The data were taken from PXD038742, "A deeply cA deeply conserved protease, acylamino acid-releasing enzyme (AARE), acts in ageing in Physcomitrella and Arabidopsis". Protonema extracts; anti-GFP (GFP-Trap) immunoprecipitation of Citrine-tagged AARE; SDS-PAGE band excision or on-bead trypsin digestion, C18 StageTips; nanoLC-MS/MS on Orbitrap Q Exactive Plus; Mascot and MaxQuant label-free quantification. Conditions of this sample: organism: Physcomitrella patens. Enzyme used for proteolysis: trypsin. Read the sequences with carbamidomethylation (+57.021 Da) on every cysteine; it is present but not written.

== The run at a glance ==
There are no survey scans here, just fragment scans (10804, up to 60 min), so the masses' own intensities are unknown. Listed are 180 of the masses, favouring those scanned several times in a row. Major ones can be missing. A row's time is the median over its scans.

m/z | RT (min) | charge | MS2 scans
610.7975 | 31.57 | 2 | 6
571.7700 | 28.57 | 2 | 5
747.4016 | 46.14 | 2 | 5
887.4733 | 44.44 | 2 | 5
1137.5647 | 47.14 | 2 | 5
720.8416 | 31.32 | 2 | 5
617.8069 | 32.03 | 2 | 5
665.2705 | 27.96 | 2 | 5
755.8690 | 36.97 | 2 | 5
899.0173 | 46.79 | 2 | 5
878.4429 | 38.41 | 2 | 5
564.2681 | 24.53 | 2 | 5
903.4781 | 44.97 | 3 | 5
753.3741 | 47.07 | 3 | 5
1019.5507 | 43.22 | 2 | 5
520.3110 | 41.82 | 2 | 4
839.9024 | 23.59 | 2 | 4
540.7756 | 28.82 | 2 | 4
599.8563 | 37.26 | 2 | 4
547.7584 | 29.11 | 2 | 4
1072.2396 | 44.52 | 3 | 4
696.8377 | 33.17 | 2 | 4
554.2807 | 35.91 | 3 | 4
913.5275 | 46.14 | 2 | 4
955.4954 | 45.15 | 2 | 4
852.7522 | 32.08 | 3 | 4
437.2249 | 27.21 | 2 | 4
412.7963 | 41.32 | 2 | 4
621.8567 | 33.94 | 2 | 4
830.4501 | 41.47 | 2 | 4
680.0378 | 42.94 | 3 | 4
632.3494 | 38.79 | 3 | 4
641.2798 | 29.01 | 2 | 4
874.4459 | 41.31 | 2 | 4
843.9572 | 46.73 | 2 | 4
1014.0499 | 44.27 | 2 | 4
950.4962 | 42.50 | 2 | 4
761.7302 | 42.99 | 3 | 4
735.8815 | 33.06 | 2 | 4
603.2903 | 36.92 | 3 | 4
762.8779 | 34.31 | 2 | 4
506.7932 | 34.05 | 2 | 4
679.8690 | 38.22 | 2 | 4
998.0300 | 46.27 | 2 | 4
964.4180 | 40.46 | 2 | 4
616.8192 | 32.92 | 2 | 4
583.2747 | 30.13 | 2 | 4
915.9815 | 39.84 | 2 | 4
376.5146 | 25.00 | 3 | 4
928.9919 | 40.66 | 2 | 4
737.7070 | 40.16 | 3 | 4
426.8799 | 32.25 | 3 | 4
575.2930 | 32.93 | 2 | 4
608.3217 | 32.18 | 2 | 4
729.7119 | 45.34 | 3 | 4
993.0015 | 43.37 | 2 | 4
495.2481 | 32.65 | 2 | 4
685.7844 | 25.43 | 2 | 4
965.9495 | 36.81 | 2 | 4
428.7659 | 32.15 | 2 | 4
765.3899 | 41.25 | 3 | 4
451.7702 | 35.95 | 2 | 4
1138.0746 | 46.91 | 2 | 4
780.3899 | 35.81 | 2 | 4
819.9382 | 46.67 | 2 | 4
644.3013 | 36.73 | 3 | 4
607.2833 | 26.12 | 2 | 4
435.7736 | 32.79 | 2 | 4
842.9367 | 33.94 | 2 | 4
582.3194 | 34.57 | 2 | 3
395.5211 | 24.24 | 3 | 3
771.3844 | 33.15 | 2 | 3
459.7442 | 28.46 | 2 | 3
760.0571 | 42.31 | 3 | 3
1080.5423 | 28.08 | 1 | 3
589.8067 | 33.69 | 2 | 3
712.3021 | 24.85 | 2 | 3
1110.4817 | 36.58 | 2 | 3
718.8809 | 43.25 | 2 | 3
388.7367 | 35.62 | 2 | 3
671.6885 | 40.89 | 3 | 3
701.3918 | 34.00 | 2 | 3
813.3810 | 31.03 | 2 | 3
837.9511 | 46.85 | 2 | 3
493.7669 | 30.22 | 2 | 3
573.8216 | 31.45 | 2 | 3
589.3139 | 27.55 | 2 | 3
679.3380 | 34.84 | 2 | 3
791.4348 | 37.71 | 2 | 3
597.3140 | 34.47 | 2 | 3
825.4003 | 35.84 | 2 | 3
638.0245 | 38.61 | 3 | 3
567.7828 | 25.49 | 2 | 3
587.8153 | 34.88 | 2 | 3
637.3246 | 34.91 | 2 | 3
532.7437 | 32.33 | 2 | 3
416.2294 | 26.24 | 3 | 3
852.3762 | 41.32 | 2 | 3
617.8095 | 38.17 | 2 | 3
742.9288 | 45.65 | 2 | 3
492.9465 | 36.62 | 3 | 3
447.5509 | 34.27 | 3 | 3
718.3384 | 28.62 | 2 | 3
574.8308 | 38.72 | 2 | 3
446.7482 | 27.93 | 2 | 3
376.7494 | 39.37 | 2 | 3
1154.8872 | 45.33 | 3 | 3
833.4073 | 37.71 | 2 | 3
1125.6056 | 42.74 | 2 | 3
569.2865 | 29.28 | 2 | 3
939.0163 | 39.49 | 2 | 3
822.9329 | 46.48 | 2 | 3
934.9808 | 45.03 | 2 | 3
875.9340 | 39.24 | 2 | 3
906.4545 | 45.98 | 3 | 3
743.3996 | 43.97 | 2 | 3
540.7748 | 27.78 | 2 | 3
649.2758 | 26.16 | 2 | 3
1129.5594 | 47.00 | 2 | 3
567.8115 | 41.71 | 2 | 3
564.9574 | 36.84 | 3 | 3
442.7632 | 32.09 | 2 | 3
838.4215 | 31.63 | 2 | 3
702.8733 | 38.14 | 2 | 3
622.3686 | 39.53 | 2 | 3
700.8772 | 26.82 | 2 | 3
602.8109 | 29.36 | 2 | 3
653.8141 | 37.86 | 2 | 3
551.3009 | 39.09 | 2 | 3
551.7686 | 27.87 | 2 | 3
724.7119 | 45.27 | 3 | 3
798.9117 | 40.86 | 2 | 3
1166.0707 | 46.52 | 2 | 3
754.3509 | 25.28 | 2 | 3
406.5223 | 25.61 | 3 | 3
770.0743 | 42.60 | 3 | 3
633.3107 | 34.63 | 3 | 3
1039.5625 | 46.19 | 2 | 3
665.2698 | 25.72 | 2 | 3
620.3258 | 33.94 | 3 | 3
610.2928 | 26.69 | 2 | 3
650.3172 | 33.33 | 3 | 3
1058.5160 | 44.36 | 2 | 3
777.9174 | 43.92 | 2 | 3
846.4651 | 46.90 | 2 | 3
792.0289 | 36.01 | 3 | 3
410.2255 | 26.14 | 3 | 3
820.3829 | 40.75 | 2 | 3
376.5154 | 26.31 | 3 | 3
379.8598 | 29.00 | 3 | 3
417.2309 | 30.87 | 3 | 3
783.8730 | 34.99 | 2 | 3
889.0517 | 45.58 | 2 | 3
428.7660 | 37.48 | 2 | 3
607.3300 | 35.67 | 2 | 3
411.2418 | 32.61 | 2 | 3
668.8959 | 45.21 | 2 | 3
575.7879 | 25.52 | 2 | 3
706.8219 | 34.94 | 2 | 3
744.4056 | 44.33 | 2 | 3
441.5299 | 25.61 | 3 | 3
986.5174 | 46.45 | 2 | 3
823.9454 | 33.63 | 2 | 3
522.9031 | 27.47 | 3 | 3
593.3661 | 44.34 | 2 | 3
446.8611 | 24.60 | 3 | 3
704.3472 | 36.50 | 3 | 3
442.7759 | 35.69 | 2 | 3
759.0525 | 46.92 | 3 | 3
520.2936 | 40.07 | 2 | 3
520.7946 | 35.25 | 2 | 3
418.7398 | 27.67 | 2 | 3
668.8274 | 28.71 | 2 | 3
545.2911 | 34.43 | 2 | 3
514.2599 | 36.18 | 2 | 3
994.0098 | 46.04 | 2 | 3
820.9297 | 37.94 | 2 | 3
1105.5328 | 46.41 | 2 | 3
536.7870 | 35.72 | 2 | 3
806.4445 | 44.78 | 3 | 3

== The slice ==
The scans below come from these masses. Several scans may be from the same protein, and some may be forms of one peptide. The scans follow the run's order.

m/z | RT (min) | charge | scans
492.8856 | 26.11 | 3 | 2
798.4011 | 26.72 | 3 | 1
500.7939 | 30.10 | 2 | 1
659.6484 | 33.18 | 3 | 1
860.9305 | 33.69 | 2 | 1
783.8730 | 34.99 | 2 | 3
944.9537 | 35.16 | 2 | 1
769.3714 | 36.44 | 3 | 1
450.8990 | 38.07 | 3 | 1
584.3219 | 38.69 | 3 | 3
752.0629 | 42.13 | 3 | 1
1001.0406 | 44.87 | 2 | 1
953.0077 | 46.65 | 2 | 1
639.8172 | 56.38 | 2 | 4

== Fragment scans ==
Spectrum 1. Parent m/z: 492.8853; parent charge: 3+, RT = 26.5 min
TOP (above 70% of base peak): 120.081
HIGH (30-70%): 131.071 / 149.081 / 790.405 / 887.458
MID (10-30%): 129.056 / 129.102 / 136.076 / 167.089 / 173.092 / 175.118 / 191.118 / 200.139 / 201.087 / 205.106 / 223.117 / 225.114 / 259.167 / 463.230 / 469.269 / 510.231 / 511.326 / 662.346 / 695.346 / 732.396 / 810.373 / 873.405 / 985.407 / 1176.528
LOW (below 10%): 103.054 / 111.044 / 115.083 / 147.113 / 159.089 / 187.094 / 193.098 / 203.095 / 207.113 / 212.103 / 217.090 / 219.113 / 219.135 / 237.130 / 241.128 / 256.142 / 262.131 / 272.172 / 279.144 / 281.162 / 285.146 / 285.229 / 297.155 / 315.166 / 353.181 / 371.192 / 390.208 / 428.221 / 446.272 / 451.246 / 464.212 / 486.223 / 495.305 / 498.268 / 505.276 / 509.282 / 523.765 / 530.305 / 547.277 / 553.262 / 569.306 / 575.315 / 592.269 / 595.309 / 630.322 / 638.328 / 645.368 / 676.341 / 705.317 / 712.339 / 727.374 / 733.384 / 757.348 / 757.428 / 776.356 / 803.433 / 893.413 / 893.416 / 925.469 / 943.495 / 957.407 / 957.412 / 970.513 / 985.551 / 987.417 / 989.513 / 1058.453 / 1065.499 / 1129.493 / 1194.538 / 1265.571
Candidate sequences:
- FAEATM[Oxidation]DGKGYDR, very strong
Protein: dolichyl-diphosphooligosaccharide--protein glycotransferase (LOC112289583, A9U0P1, Physcomitrium patens)
Peak identities: F immonium = 120.081, Y immonium = 136.076, y(1) = 175.118, a(2) = 191.118, b(2) = 219.113, int. KGYD = 464.212, y(4) = 510.231, y(5) = 638.328, y(6) = 695.346, y(7) = 810.373, y(8)-64 = 893.413, y(8) = 957.407, y(9) = 1058.453, y(10)-64 = 1065.499, y(10) = 1129.493, y(11)-64 = 1194.538, y(12)-64 = 1265.571

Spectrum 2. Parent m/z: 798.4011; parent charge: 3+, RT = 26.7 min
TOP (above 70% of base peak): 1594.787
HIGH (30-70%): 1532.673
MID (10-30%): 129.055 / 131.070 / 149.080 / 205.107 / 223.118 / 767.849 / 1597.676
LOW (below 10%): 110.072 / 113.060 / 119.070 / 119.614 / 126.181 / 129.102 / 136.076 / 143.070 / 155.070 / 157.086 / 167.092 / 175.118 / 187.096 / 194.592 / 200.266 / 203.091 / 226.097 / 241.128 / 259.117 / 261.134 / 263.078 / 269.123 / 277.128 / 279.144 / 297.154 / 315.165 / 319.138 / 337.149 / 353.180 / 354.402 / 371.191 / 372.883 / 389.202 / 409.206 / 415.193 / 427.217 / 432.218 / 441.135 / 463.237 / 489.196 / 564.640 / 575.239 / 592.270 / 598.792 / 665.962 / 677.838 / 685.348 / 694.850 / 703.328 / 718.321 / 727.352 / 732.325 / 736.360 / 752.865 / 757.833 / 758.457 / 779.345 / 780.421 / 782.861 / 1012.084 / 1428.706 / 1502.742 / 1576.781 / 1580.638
Candidate sequences: no reliable match

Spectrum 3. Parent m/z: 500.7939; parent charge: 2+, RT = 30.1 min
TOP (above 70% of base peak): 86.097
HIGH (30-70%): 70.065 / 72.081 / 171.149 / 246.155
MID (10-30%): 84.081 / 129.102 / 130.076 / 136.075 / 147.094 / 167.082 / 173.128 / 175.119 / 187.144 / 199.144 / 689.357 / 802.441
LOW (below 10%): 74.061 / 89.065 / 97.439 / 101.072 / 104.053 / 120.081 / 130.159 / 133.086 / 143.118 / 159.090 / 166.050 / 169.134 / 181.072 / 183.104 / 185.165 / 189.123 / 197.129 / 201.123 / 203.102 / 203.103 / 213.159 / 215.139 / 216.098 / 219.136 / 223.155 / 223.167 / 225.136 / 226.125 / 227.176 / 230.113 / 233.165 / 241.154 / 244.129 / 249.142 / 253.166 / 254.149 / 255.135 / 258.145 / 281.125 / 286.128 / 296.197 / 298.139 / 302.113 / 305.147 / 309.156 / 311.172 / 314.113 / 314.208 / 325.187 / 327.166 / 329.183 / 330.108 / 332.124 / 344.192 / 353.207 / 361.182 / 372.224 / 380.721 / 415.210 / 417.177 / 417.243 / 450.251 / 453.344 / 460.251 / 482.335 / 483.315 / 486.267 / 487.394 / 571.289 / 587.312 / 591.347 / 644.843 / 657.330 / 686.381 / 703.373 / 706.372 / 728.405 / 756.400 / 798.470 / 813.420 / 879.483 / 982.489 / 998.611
Candidate sequences:
- VVITQVDAR, very strong
Protein: Rubredoxin-like domain-containing protein (LOC112287366, A0A2K1JZ67, Physcomitrium patens)
Peak identities: V immonium = 72.081, T immonium = 74.061, L/I immonium = 86.097, Q immonium = 101.072, a(2) = 171.149, y(1) = 175.119, int. VI-28 = 185.165, int. IT-28 = 187.144, int. IT-18 = 197.129, b(2) = 199.144, int. VI = 213.159, int. IT = 215.139, int. TQ = 230.113, y(2) = 246.155, int. VIT-18 = 296.197, int. TQV-18 = 311.172, int. VIT = 314.208, int. TQV = 329.183, y(3) = 361.182, y(4) = 460.251, y(5)-17 = 571.289, y(6) = 689.357, y(7) = 802.441

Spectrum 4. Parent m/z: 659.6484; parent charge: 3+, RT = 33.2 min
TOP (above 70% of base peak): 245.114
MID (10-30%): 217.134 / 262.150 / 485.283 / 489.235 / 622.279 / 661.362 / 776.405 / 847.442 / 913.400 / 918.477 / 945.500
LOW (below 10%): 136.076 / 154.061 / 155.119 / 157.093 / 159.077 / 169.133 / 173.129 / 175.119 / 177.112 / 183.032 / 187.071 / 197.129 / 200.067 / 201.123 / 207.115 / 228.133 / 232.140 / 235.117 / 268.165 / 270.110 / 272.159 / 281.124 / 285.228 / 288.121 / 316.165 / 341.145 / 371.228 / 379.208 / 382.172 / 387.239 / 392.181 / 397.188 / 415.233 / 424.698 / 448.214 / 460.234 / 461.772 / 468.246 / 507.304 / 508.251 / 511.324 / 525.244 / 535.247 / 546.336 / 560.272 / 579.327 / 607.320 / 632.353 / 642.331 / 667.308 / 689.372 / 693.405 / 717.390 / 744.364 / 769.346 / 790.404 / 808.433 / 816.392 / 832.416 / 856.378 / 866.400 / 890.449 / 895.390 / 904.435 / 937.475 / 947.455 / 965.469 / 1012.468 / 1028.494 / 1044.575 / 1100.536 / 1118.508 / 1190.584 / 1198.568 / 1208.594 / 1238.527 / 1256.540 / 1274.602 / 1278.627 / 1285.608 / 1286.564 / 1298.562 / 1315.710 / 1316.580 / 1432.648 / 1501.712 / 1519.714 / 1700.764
Candidate sequences:
- GETAVPHSSVVGSFSSADSR, very strong
Protein: Thioredoxin domain-containing protein (LOC112275382, A0A2K1ILR2, Physcomitrium patens)
Peak identities: a(2) = 159.077, y(1) = 175.119, b(2) = 187.071, y(2) = 262.150, int. AVP = 268.165, b(3)-18 = 270.110, b(3) = 288.121, b(4)-18 = 341.145, b(9)-18^2+ = 424.698, y(4) = 448.214, int. PHSSV = 508.251, y(5) = 535.247, int. PHSSVV = 607.320, y(6) = 622.279, y(7) = 769.346, y(8) = 856.378, b(9) = 866.400, y(9)-18 = 895.390, y(9) = 913.400, a(10) = 937.475, b(10)-18 = 947.455, b(10) = 965.469, y(10) = 1012.468, b(13)-18 = 1190.584, y(12) = 1198.568, b(13) = 1208.594, y(13) = 1285.608, y(15)-18 = 1501.712, y(15) = 1519.714
Likely interfering peptide: SALVLDADRVEK (2+), giving b(3) = 272.159, b(4) = 371.228, y(6) = 717.390, y(7) = 832.416, y(8) = 945.500

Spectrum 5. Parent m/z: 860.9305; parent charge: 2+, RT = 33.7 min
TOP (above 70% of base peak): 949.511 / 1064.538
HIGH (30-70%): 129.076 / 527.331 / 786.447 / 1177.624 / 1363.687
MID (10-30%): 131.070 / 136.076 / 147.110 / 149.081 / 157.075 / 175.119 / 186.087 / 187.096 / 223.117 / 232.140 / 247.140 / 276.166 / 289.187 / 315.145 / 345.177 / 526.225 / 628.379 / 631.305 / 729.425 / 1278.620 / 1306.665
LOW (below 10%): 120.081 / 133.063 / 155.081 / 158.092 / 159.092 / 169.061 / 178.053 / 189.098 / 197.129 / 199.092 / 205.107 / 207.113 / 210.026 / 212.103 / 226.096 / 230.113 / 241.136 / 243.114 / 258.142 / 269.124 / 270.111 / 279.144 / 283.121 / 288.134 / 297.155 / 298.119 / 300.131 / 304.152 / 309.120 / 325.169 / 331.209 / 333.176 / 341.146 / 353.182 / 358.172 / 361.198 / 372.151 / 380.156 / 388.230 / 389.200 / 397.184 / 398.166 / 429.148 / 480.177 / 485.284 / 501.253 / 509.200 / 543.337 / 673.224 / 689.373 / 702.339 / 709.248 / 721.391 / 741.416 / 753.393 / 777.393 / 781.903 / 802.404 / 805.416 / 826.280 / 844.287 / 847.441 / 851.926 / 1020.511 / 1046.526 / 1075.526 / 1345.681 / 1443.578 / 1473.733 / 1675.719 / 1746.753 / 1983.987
Candidate sequences:
- TAGQGEIDYGTTPVVGR, very strong
Protein: Uncharacterized protein (LOC112278521, A0A2K1IAY7, Physcomitrium patens)
Peak identities: Y immonium = 136.076, b(2)-18 = 155.081, y(1)-17 = 158.092, y(1) = 175.119, int. GQ = 186.087, int. PV = 197.129, b(3)-18 = 212.103, b(3) = 230.113, y(2) = 232.140, y(3) = 331.209, b(4)-17 = 341.146, b(4) = 358.172, int. GQGE = 372.151, b(5)-18 = 397.184, b(5)-17 = 398.166, b(6)-18 = 526.225, y(5) = 527.331, y(6) = 628.379, y(7) = 729.425, y(8) = 786.447, p-18^2+ = 851.926, y(9) = 949.511, y(10)-18 = 1046.526, y(10) = 1064.538, y(11) = 1177.624, y(12) = 1306.665, y(13)-18 = 1345.681, y(13) = 1363.687, y(14)-18 = 1473.733

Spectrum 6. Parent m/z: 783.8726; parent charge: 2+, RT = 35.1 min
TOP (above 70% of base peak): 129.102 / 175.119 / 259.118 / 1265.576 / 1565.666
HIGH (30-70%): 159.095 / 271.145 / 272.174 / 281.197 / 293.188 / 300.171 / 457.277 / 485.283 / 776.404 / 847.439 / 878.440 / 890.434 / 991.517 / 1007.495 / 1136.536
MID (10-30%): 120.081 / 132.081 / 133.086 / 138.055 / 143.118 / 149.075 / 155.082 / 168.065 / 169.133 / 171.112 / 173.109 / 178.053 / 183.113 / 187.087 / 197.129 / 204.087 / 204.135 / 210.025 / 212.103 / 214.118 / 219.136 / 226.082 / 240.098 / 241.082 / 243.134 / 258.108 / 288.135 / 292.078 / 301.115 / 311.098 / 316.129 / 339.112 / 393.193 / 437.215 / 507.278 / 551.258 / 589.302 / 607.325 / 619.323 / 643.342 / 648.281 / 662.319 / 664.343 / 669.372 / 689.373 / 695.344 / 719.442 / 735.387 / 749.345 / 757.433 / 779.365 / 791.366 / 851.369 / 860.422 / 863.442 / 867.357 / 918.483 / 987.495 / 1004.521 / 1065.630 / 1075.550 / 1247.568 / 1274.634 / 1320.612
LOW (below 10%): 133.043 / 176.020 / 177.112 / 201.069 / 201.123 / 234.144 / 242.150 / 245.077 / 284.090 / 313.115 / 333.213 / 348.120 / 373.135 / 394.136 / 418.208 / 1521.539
Candidate sequences: unidentified

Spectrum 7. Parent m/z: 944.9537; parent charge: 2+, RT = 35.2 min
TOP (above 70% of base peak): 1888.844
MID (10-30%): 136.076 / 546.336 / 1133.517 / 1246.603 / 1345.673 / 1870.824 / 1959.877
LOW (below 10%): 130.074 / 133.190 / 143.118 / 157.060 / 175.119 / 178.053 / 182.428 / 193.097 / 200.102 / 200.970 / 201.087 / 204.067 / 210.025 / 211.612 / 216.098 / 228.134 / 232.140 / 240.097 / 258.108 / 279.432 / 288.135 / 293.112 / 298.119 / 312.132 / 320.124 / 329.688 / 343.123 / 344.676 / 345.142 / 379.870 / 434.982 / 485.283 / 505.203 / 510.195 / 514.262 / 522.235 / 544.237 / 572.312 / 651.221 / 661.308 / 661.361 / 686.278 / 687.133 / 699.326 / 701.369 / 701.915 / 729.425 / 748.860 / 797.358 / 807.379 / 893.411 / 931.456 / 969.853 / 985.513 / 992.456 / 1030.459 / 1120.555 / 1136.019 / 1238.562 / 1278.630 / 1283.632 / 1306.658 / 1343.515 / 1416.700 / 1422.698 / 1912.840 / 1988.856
Candidate sequences:
- NTEQAVLSDTENLNGAGR, very strong
Protein: PPIase cyclophilin-type domain-containing protein (LOC112290464, A0A2K1JMW3, Physcomitrium patens)
Peak identities: y(1) = 175.119, b(2) = 216.098, y(2) = 232.140, b(3) = 345.142, b(5) = 544.237, y(7) = 701.369, y(9) = 931.456, y(11) = 1133.517, y(12) = 1246.603, y(13) = 1345.673, y(14) = 1416.700

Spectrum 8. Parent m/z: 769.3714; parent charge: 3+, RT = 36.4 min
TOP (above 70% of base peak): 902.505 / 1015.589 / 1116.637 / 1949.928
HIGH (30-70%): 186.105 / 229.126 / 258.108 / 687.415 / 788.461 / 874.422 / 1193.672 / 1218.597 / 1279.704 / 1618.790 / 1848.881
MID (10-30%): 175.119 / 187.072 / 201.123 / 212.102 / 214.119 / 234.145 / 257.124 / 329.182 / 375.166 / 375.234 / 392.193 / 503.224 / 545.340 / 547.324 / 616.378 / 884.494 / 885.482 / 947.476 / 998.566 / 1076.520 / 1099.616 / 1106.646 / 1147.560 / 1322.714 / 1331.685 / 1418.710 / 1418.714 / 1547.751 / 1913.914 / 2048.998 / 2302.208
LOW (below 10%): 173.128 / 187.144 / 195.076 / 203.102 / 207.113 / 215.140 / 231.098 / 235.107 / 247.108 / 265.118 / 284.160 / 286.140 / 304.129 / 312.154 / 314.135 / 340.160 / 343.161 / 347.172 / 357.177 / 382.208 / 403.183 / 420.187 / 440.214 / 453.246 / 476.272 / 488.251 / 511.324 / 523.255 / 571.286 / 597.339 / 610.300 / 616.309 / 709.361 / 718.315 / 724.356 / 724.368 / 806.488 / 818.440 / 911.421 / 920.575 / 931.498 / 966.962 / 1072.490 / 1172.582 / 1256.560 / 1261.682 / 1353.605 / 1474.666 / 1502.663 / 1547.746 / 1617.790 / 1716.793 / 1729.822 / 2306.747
Candidate sequences:
- AGEVTTEAESIAAEERADEISK, very strong
Protein: Ankyrin repeat domain-containing protein (LOC112294465, A0A2K1J305, Physcomitrium patens)
Peak identities: y(2) = 234.145, b(3) = 258.108, int. GEV = 286.140, a(4) = 329.182, b(4) = 357.177, int. TTEA = 403.183, b(5)-18 = 440.214, y(4) = 476.272, y(7) = 818.440, y(16)^2+ = 874.422, y(8) = 947.476, y(18)-17^2+ = 966.962, y(9) = 1076.520, y(10) = 1147.560, y(11) = 1218.597, y(12) = 1331.685, y(13) = 1418.710, y(14) = 1547.751, y(15) = 1618.790, y(16)-18 = 1729.822, y(17) = 1848.881, y(18) = 1949.928, y(19) = 2048.998
Likely interfering peptide: AGGAYTLNTAAAVTVR (2+), giving y(1) = 175.119, b(4) = 257.124, y(3) = 375.234, b(5) = 420.187, y(5) = 545.340, y(6) = 616.378, y(7) = 687.415, y(8) = 788.461, y(9) = 902.505, y(10) = 1015.589, y(11) = 1116.637, y(12) = 1279.704

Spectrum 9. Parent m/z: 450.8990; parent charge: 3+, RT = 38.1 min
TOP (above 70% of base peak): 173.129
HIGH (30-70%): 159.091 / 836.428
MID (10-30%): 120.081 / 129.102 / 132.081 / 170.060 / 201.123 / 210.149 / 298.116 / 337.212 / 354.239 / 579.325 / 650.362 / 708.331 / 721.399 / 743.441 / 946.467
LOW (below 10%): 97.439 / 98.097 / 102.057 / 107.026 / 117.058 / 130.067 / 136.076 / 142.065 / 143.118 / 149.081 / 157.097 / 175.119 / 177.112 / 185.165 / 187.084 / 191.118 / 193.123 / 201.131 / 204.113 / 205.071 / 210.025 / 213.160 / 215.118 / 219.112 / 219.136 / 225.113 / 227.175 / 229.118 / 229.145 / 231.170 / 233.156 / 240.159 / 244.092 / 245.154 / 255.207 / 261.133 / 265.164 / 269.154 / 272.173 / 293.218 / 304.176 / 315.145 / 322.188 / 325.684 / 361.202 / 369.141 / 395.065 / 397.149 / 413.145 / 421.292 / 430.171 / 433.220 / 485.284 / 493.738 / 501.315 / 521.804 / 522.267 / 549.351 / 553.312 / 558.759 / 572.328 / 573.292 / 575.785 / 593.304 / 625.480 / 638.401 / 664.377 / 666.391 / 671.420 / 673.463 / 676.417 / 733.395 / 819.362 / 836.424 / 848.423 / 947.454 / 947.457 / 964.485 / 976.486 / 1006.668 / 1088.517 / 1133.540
Candidate sequences: not identified

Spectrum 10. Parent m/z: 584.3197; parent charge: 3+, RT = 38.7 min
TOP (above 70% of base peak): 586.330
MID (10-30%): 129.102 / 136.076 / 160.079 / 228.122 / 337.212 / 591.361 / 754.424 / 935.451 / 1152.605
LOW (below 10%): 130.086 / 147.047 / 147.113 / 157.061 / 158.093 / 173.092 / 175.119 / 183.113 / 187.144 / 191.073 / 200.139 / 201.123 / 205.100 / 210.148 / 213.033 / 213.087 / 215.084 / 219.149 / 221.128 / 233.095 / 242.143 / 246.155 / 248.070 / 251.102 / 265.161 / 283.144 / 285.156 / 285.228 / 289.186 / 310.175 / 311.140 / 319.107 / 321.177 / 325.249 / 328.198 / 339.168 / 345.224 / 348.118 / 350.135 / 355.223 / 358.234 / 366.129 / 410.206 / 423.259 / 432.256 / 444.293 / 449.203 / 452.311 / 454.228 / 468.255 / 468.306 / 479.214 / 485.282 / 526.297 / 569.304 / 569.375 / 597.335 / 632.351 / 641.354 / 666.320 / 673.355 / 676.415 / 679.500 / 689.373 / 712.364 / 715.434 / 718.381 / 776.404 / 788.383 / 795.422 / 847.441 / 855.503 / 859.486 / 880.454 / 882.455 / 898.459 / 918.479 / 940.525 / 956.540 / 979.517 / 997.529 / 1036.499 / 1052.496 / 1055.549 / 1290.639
Candidate sequences:
- TAINAKPDSVYFVVAR, very strong
Protein: Rubredoxin-like domain-containing protein (LOC112287366, A0A2K1JZ67, Physcomitrium patens)
Peak identities: Y immonium = 136.076, y(1)-17 = 158.093, b(2) = 173.092, y(1) = 175.119, y(2) = 246.155, y(3)-17 = 328.198, y(3) = 345.224, int. VYF = 410.206, y(4) = 444.293, b(5)-17 = 454.228, y(5) = 591.361, y(6) = 754.424, b(9)-18 = 880.454, b(9) = 898.459, y(8) = 940.525, b(10)-18 = 979.517, b(10) = 997.529, y(9) = 1055.549, y(10) = 1152.605, b(12)-17 = 1290.639
Likely interfering peptide: MTFDSYLYK (2+), giving y(1) = 147.113, b(2) = 233.095, y(2) = 310.175, y(3) = 423.259, y(5) = 673.355, y(6) = 788.383, y(7) = 935.451, y(8) = 1036.499

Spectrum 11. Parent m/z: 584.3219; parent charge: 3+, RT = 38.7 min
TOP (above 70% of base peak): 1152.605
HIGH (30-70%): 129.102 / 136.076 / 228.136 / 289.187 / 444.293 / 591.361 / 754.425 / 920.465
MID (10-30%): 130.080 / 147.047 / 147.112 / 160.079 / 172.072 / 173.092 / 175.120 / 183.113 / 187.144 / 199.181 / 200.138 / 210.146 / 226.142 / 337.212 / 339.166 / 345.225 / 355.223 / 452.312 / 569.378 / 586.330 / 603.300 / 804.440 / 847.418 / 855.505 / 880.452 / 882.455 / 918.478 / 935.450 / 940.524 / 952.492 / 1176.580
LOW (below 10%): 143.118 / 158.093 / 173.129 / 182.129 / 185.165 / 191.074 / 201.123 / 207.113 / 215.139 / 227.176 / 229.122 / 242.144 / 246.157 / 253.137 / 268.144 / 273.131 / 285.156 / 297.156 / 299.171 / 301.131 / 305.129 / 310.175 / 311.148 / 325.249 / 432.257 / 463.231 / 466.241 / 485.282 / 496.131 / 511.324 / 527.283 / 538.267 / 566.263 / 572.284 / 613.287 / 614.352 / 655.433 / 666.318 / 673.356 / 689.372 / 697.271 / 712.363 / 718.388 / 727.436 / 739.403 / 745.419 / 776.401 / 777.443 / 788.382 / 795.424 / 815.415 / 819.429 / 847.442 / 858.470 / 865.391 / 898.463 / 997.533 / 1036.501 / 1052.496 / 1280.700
Same precursor as scan 10 and at about the same time. Shared peaks include that scan's y(1), y(2), y(3), y(4), y(5), y(6), y(8) and y(10).
Candidate sequences:
- TAINAKPDSVYFVVAR, very strong
Protein: Rubredoxin-like domain-containing protein (LOC112287366, A0A2K1JZ67, Physcomitrium patens)
Peak identities: Y immonium = 136.076, y(1)-17 = 158.093, b(2) = 173.092, y(1) = 175.120, y(2) = 246.157, int. AIN = 299.171, y(3) = 345.225, y(4) = 444.293, b(11)-17^2+ = 572.284, y(5) = 591.361, y(6) = 754.425, b(9)-18 = 880.452, b(9) = 898.463, y(8) = 940.524, b(10) = 997.533, y(10) = 1152.605, y(11) = 1280.700
Likely interfering peptide: MTFDSYLYK (2+), giving y(1) = 147.112, y(2) = 310.175, y(5) = 673.356, y(6) = 788.382, y(7) = 935.450, y(8) = 1036.501

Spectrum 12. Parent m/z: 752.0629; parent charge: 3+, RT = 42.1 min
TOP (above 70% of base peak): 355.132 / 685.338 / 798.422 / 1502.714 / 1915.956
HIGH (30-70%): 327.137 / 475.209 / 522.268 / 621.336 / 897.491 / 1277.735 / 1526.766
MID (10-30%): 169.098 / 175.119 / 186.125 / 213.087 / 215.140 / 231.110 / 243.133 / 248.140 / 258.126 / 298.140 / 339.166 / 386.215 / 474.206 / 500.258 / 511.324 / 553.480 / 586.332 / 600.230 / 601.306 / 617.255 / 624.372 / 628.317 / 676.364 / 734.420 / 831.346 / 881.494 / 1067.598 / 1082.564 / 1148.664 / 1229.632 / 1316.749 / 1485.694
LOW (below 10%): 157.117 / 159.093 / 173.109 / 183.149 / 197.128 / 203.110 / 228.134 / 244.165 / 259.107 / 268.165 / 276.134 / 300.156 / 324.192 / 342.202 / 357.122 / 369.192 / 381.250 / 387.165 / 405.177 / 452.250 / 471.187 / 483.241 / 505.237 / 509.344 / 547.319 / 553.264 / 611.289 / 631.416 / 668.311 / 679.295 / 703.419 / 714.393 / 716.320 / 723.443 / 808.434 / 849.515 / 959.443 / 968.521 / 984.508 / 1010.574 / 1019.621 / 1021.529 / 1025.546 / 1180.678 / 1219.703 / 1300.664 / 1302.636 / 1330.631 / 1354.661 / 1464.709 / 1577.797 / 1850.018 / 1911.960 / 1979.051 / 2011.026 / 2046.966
Candidate sequences:
- QFETEVDKPLGLVLGQNPGGR, very strong
Protein: Rubredoxin-like domain-containing protein (LOC112287366, A0A2K1JZ67, Physcomitrium patens)
Peak identities: y(1) = 175.119, a(2) = 248.140, b(2)-18 = 258.126, b(2)-17 = 259.107, int. PLG = 268.165, b(2) = 276.134, y(4)-17 = 369.192, int. PLGL = 381.250, y(4) = 386.215, b(3)-18 = 387.165, b(3) = 405.177, y(5) = 500.258, y(6)-17 = 611.289, b(5)-18 = 617.255, y(6) = 628.317, y(7)-17 = 668.311, y(7) = 685.338, y(14)^2+ = 703.419, b(6)-18 = 716.320, y(8) = 798.422, b(7)-18 = 831.346, y(9) = 897.491, b(8)-18 = 959.443, y(10) = 1010.574, y(11) = 1067.598, y(12) = 1180.678, y(13) = 1277.735, y(18) = 1850.018, y(19) = 1979.051

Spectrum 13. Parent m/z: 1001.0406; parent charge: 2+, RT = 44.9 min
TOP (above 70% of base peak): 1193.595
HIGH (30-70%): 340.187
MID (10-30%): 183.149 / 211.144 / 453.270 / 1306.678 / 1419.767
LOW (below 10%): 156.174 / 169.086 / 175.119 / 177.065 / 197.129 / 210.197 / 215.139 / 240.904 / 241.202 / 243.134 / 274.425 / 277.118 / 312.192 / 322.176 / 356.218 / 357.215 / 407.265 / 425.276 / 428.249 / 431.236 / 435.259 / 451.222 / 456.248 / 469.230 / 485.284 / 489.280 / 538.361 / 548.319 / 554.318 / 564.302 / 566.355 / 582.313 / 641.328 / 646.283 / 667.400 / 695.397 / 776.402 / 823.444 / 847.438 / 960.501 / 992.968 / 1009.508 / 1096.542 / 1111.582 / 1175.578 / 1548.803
Candidate sequences:
- ELPIEILPSGEFQPLYR, very strong
Protein: PPIase cyclophilin-type domain-containing protein (LOC112290464, A0A2K1JMW3, Physcomitrium patens)
Peak identities: y(1) = 175.119, int. LP-28 = 183.149, int. LP = 211.144, a(2) = 215.139, b(2) = 243.134, int. EF = 277.118, a(3) = 312.192, b(3)-18 = 322.176, b(3) = 340.187, int. IEI = 356.218, a(4) = 425.276, b(4)-18 = 435.259, b(4) = 453.270, y(4) = 548.319, a(5) = 554.318, b(5)-18 = 564.302, int. PIEIL = 566.355, b(5) = 582.313, int. PSGEFQ = 646.283, a(6) = 667.400, b(6) = 695.397, y(6) = 823.444, y(8) = 1009.508, y(9) = 1096.542, y(10)-18 = 1175.578, y(10) = 1193.595, y(11) = 1306.678, y(12) = 1419.767, y(13) = 1548.803

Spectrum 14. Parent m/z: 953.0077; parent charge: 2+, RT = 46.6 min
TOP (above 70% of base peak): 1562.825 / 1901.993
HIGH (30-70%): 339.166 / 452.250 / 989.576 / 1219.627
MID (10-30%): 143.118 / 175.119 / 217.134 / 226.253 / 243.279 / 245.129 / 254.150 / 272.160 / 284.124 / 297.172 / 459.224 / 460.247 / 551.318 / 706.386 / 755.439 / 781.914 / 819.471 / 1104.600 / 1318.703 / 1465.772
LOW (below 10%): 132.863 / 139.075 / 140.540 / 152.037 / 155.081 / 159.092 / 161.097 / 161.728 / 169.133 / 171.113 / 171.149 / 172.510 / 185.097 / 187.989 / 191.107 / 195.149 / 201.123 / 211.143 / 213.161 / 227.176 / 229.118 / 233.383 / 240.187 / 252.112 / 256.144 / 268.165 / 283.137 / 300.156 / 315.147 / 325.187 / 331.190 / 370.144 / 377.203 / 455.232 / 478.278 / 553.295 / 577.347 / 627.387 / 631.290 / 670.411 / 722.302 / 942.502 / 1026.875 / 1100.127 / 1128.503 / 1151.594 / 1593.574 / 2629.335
Candidate sequences:
- GLTAPFVDDGLLEVVGFR, very strong
Protein: Diacylglycerol kinase (LOC112280205, A0A2K1KTW9, Physcomitrium patens)
Peak identities: a(2) = 143.118, b(2) = 171.113, y(1) = 175.119, b(3)-18 = 254.150, b(3) = 272.160, b(4)-18 = 325.187, int. PFVD = 459.224, y(4) = 478.278, y(5) = 577.347, y(6) = 706.386, y(14)^2+ = 781.914, y(7) = 819.471, y(9) = 989.576, y(10) = 1104.600, y(11) = 1219.627, y(12) = 1318.703, y(13) = 1465.772, y(14) = 1562.825

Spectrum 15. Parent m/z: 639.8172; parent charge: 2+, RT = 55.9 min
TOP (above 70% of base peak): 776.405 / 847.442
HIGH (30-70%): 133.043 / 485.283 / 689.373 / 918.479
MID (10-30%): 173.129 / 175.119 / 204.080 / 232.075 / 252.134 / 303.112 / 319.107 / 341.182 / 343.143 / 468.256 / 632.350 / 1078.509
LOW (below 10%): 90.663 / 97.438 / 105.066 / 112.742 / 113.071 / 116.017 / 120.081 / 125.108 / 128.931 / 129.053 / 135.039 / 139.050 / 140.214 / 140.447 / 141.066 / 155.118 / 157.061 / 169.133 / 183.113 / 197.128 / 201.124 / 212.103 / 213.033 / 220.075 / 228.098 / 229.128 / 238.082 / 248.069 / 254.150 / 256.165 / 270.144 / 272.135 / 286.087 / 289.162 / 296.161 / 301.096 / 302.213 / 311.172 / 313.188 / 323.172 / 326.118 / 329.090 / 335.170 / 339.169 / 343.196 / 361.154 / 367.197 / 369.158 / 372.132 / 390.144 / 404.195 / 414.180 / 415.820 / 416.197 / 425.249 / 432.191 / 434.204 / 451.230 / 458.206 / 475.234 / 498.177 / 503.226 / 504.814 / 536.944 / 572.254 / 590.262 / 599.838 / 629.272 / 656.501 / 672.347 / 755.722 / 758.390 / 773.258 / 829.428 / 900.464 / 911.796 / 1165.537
Candidate sequences: no peptide assigned

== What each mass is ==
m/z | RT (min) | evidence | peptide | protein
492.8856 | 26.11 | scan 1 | FAEATM[Oxidation]DGKGYDR | dolichyl-diphosphooligosaccharide--protein glycotransferase (A9U0P1)
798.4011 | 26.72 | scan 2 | unlabelled | -
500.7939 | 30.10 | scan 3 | VVITQVDAR | Rubredoxin-like domain-containing protein (A0A2K1JZ67)
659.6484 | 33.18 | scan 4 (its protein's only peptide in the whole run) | GETAVPHSSVVGSFSSADSR | Thioredoxin domain-containing protein (A0A2K1ILR2) (rests on one peptide)
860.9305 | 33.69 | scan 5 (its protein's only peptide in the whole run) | TAGQGEIDYGTTPVVGR | Uncharacterized protein (A0A2K1IAY7) (rests on one peptide)
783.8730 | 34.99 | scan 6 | unlabelled | -
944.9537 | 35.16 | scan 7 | NTEQAVLSDTENLNGAGR | PPIase cyclophilin-type domain-containing protein (A0A2K1JMW3)
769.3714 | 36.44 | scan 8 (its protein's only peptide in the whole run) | AGEVTTEAESIAAEERADEISK | Ankyrin repeat domain-containing protein (A0A2K1J305) (rests on one peptide)
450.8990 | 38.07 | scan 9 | unlabelled | -
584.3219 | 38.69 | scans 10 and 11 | TAINAKPDSVYFVVAR | Rubredoxin-like domain-containing protein (A0A2K1JZ67)
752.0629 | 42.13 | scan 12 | QFETEVDKPLGLVLGQNPGGR | Rubredoxin-like domain-containing protein (A0A2K1JZ67)
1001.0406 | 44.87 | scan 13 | ELPIEILPSGEFQPLYR | PPIase cyclophilin-type domain-containing protein (A0A2K1JMW3)
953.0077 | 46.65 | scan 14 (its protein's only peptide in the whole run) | GLTAPFVDDGLLEVVGFR | Diacylglycerol kinase (A0A2K1KTW9) (rests on one peptide)
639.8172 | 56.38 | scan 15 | unlabelled | -

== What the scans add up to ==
- Scans 3, 10, 11 and 12: 3 peptides of Rubredoxin-like domain-containing protein (LOC112287366, A0A2K1JZ67, Physcomitrium patens). These scans cover residues 88-117 and 153-168 of its 274 residues.
- Scans 7 and 13: 2 peptides of PPIase cyclophilin-type domain-containing protein (LOC112290464, A0A2K1JMW3, Physcomitrium patens). These scans cover residues 346-380 of its 476 residues.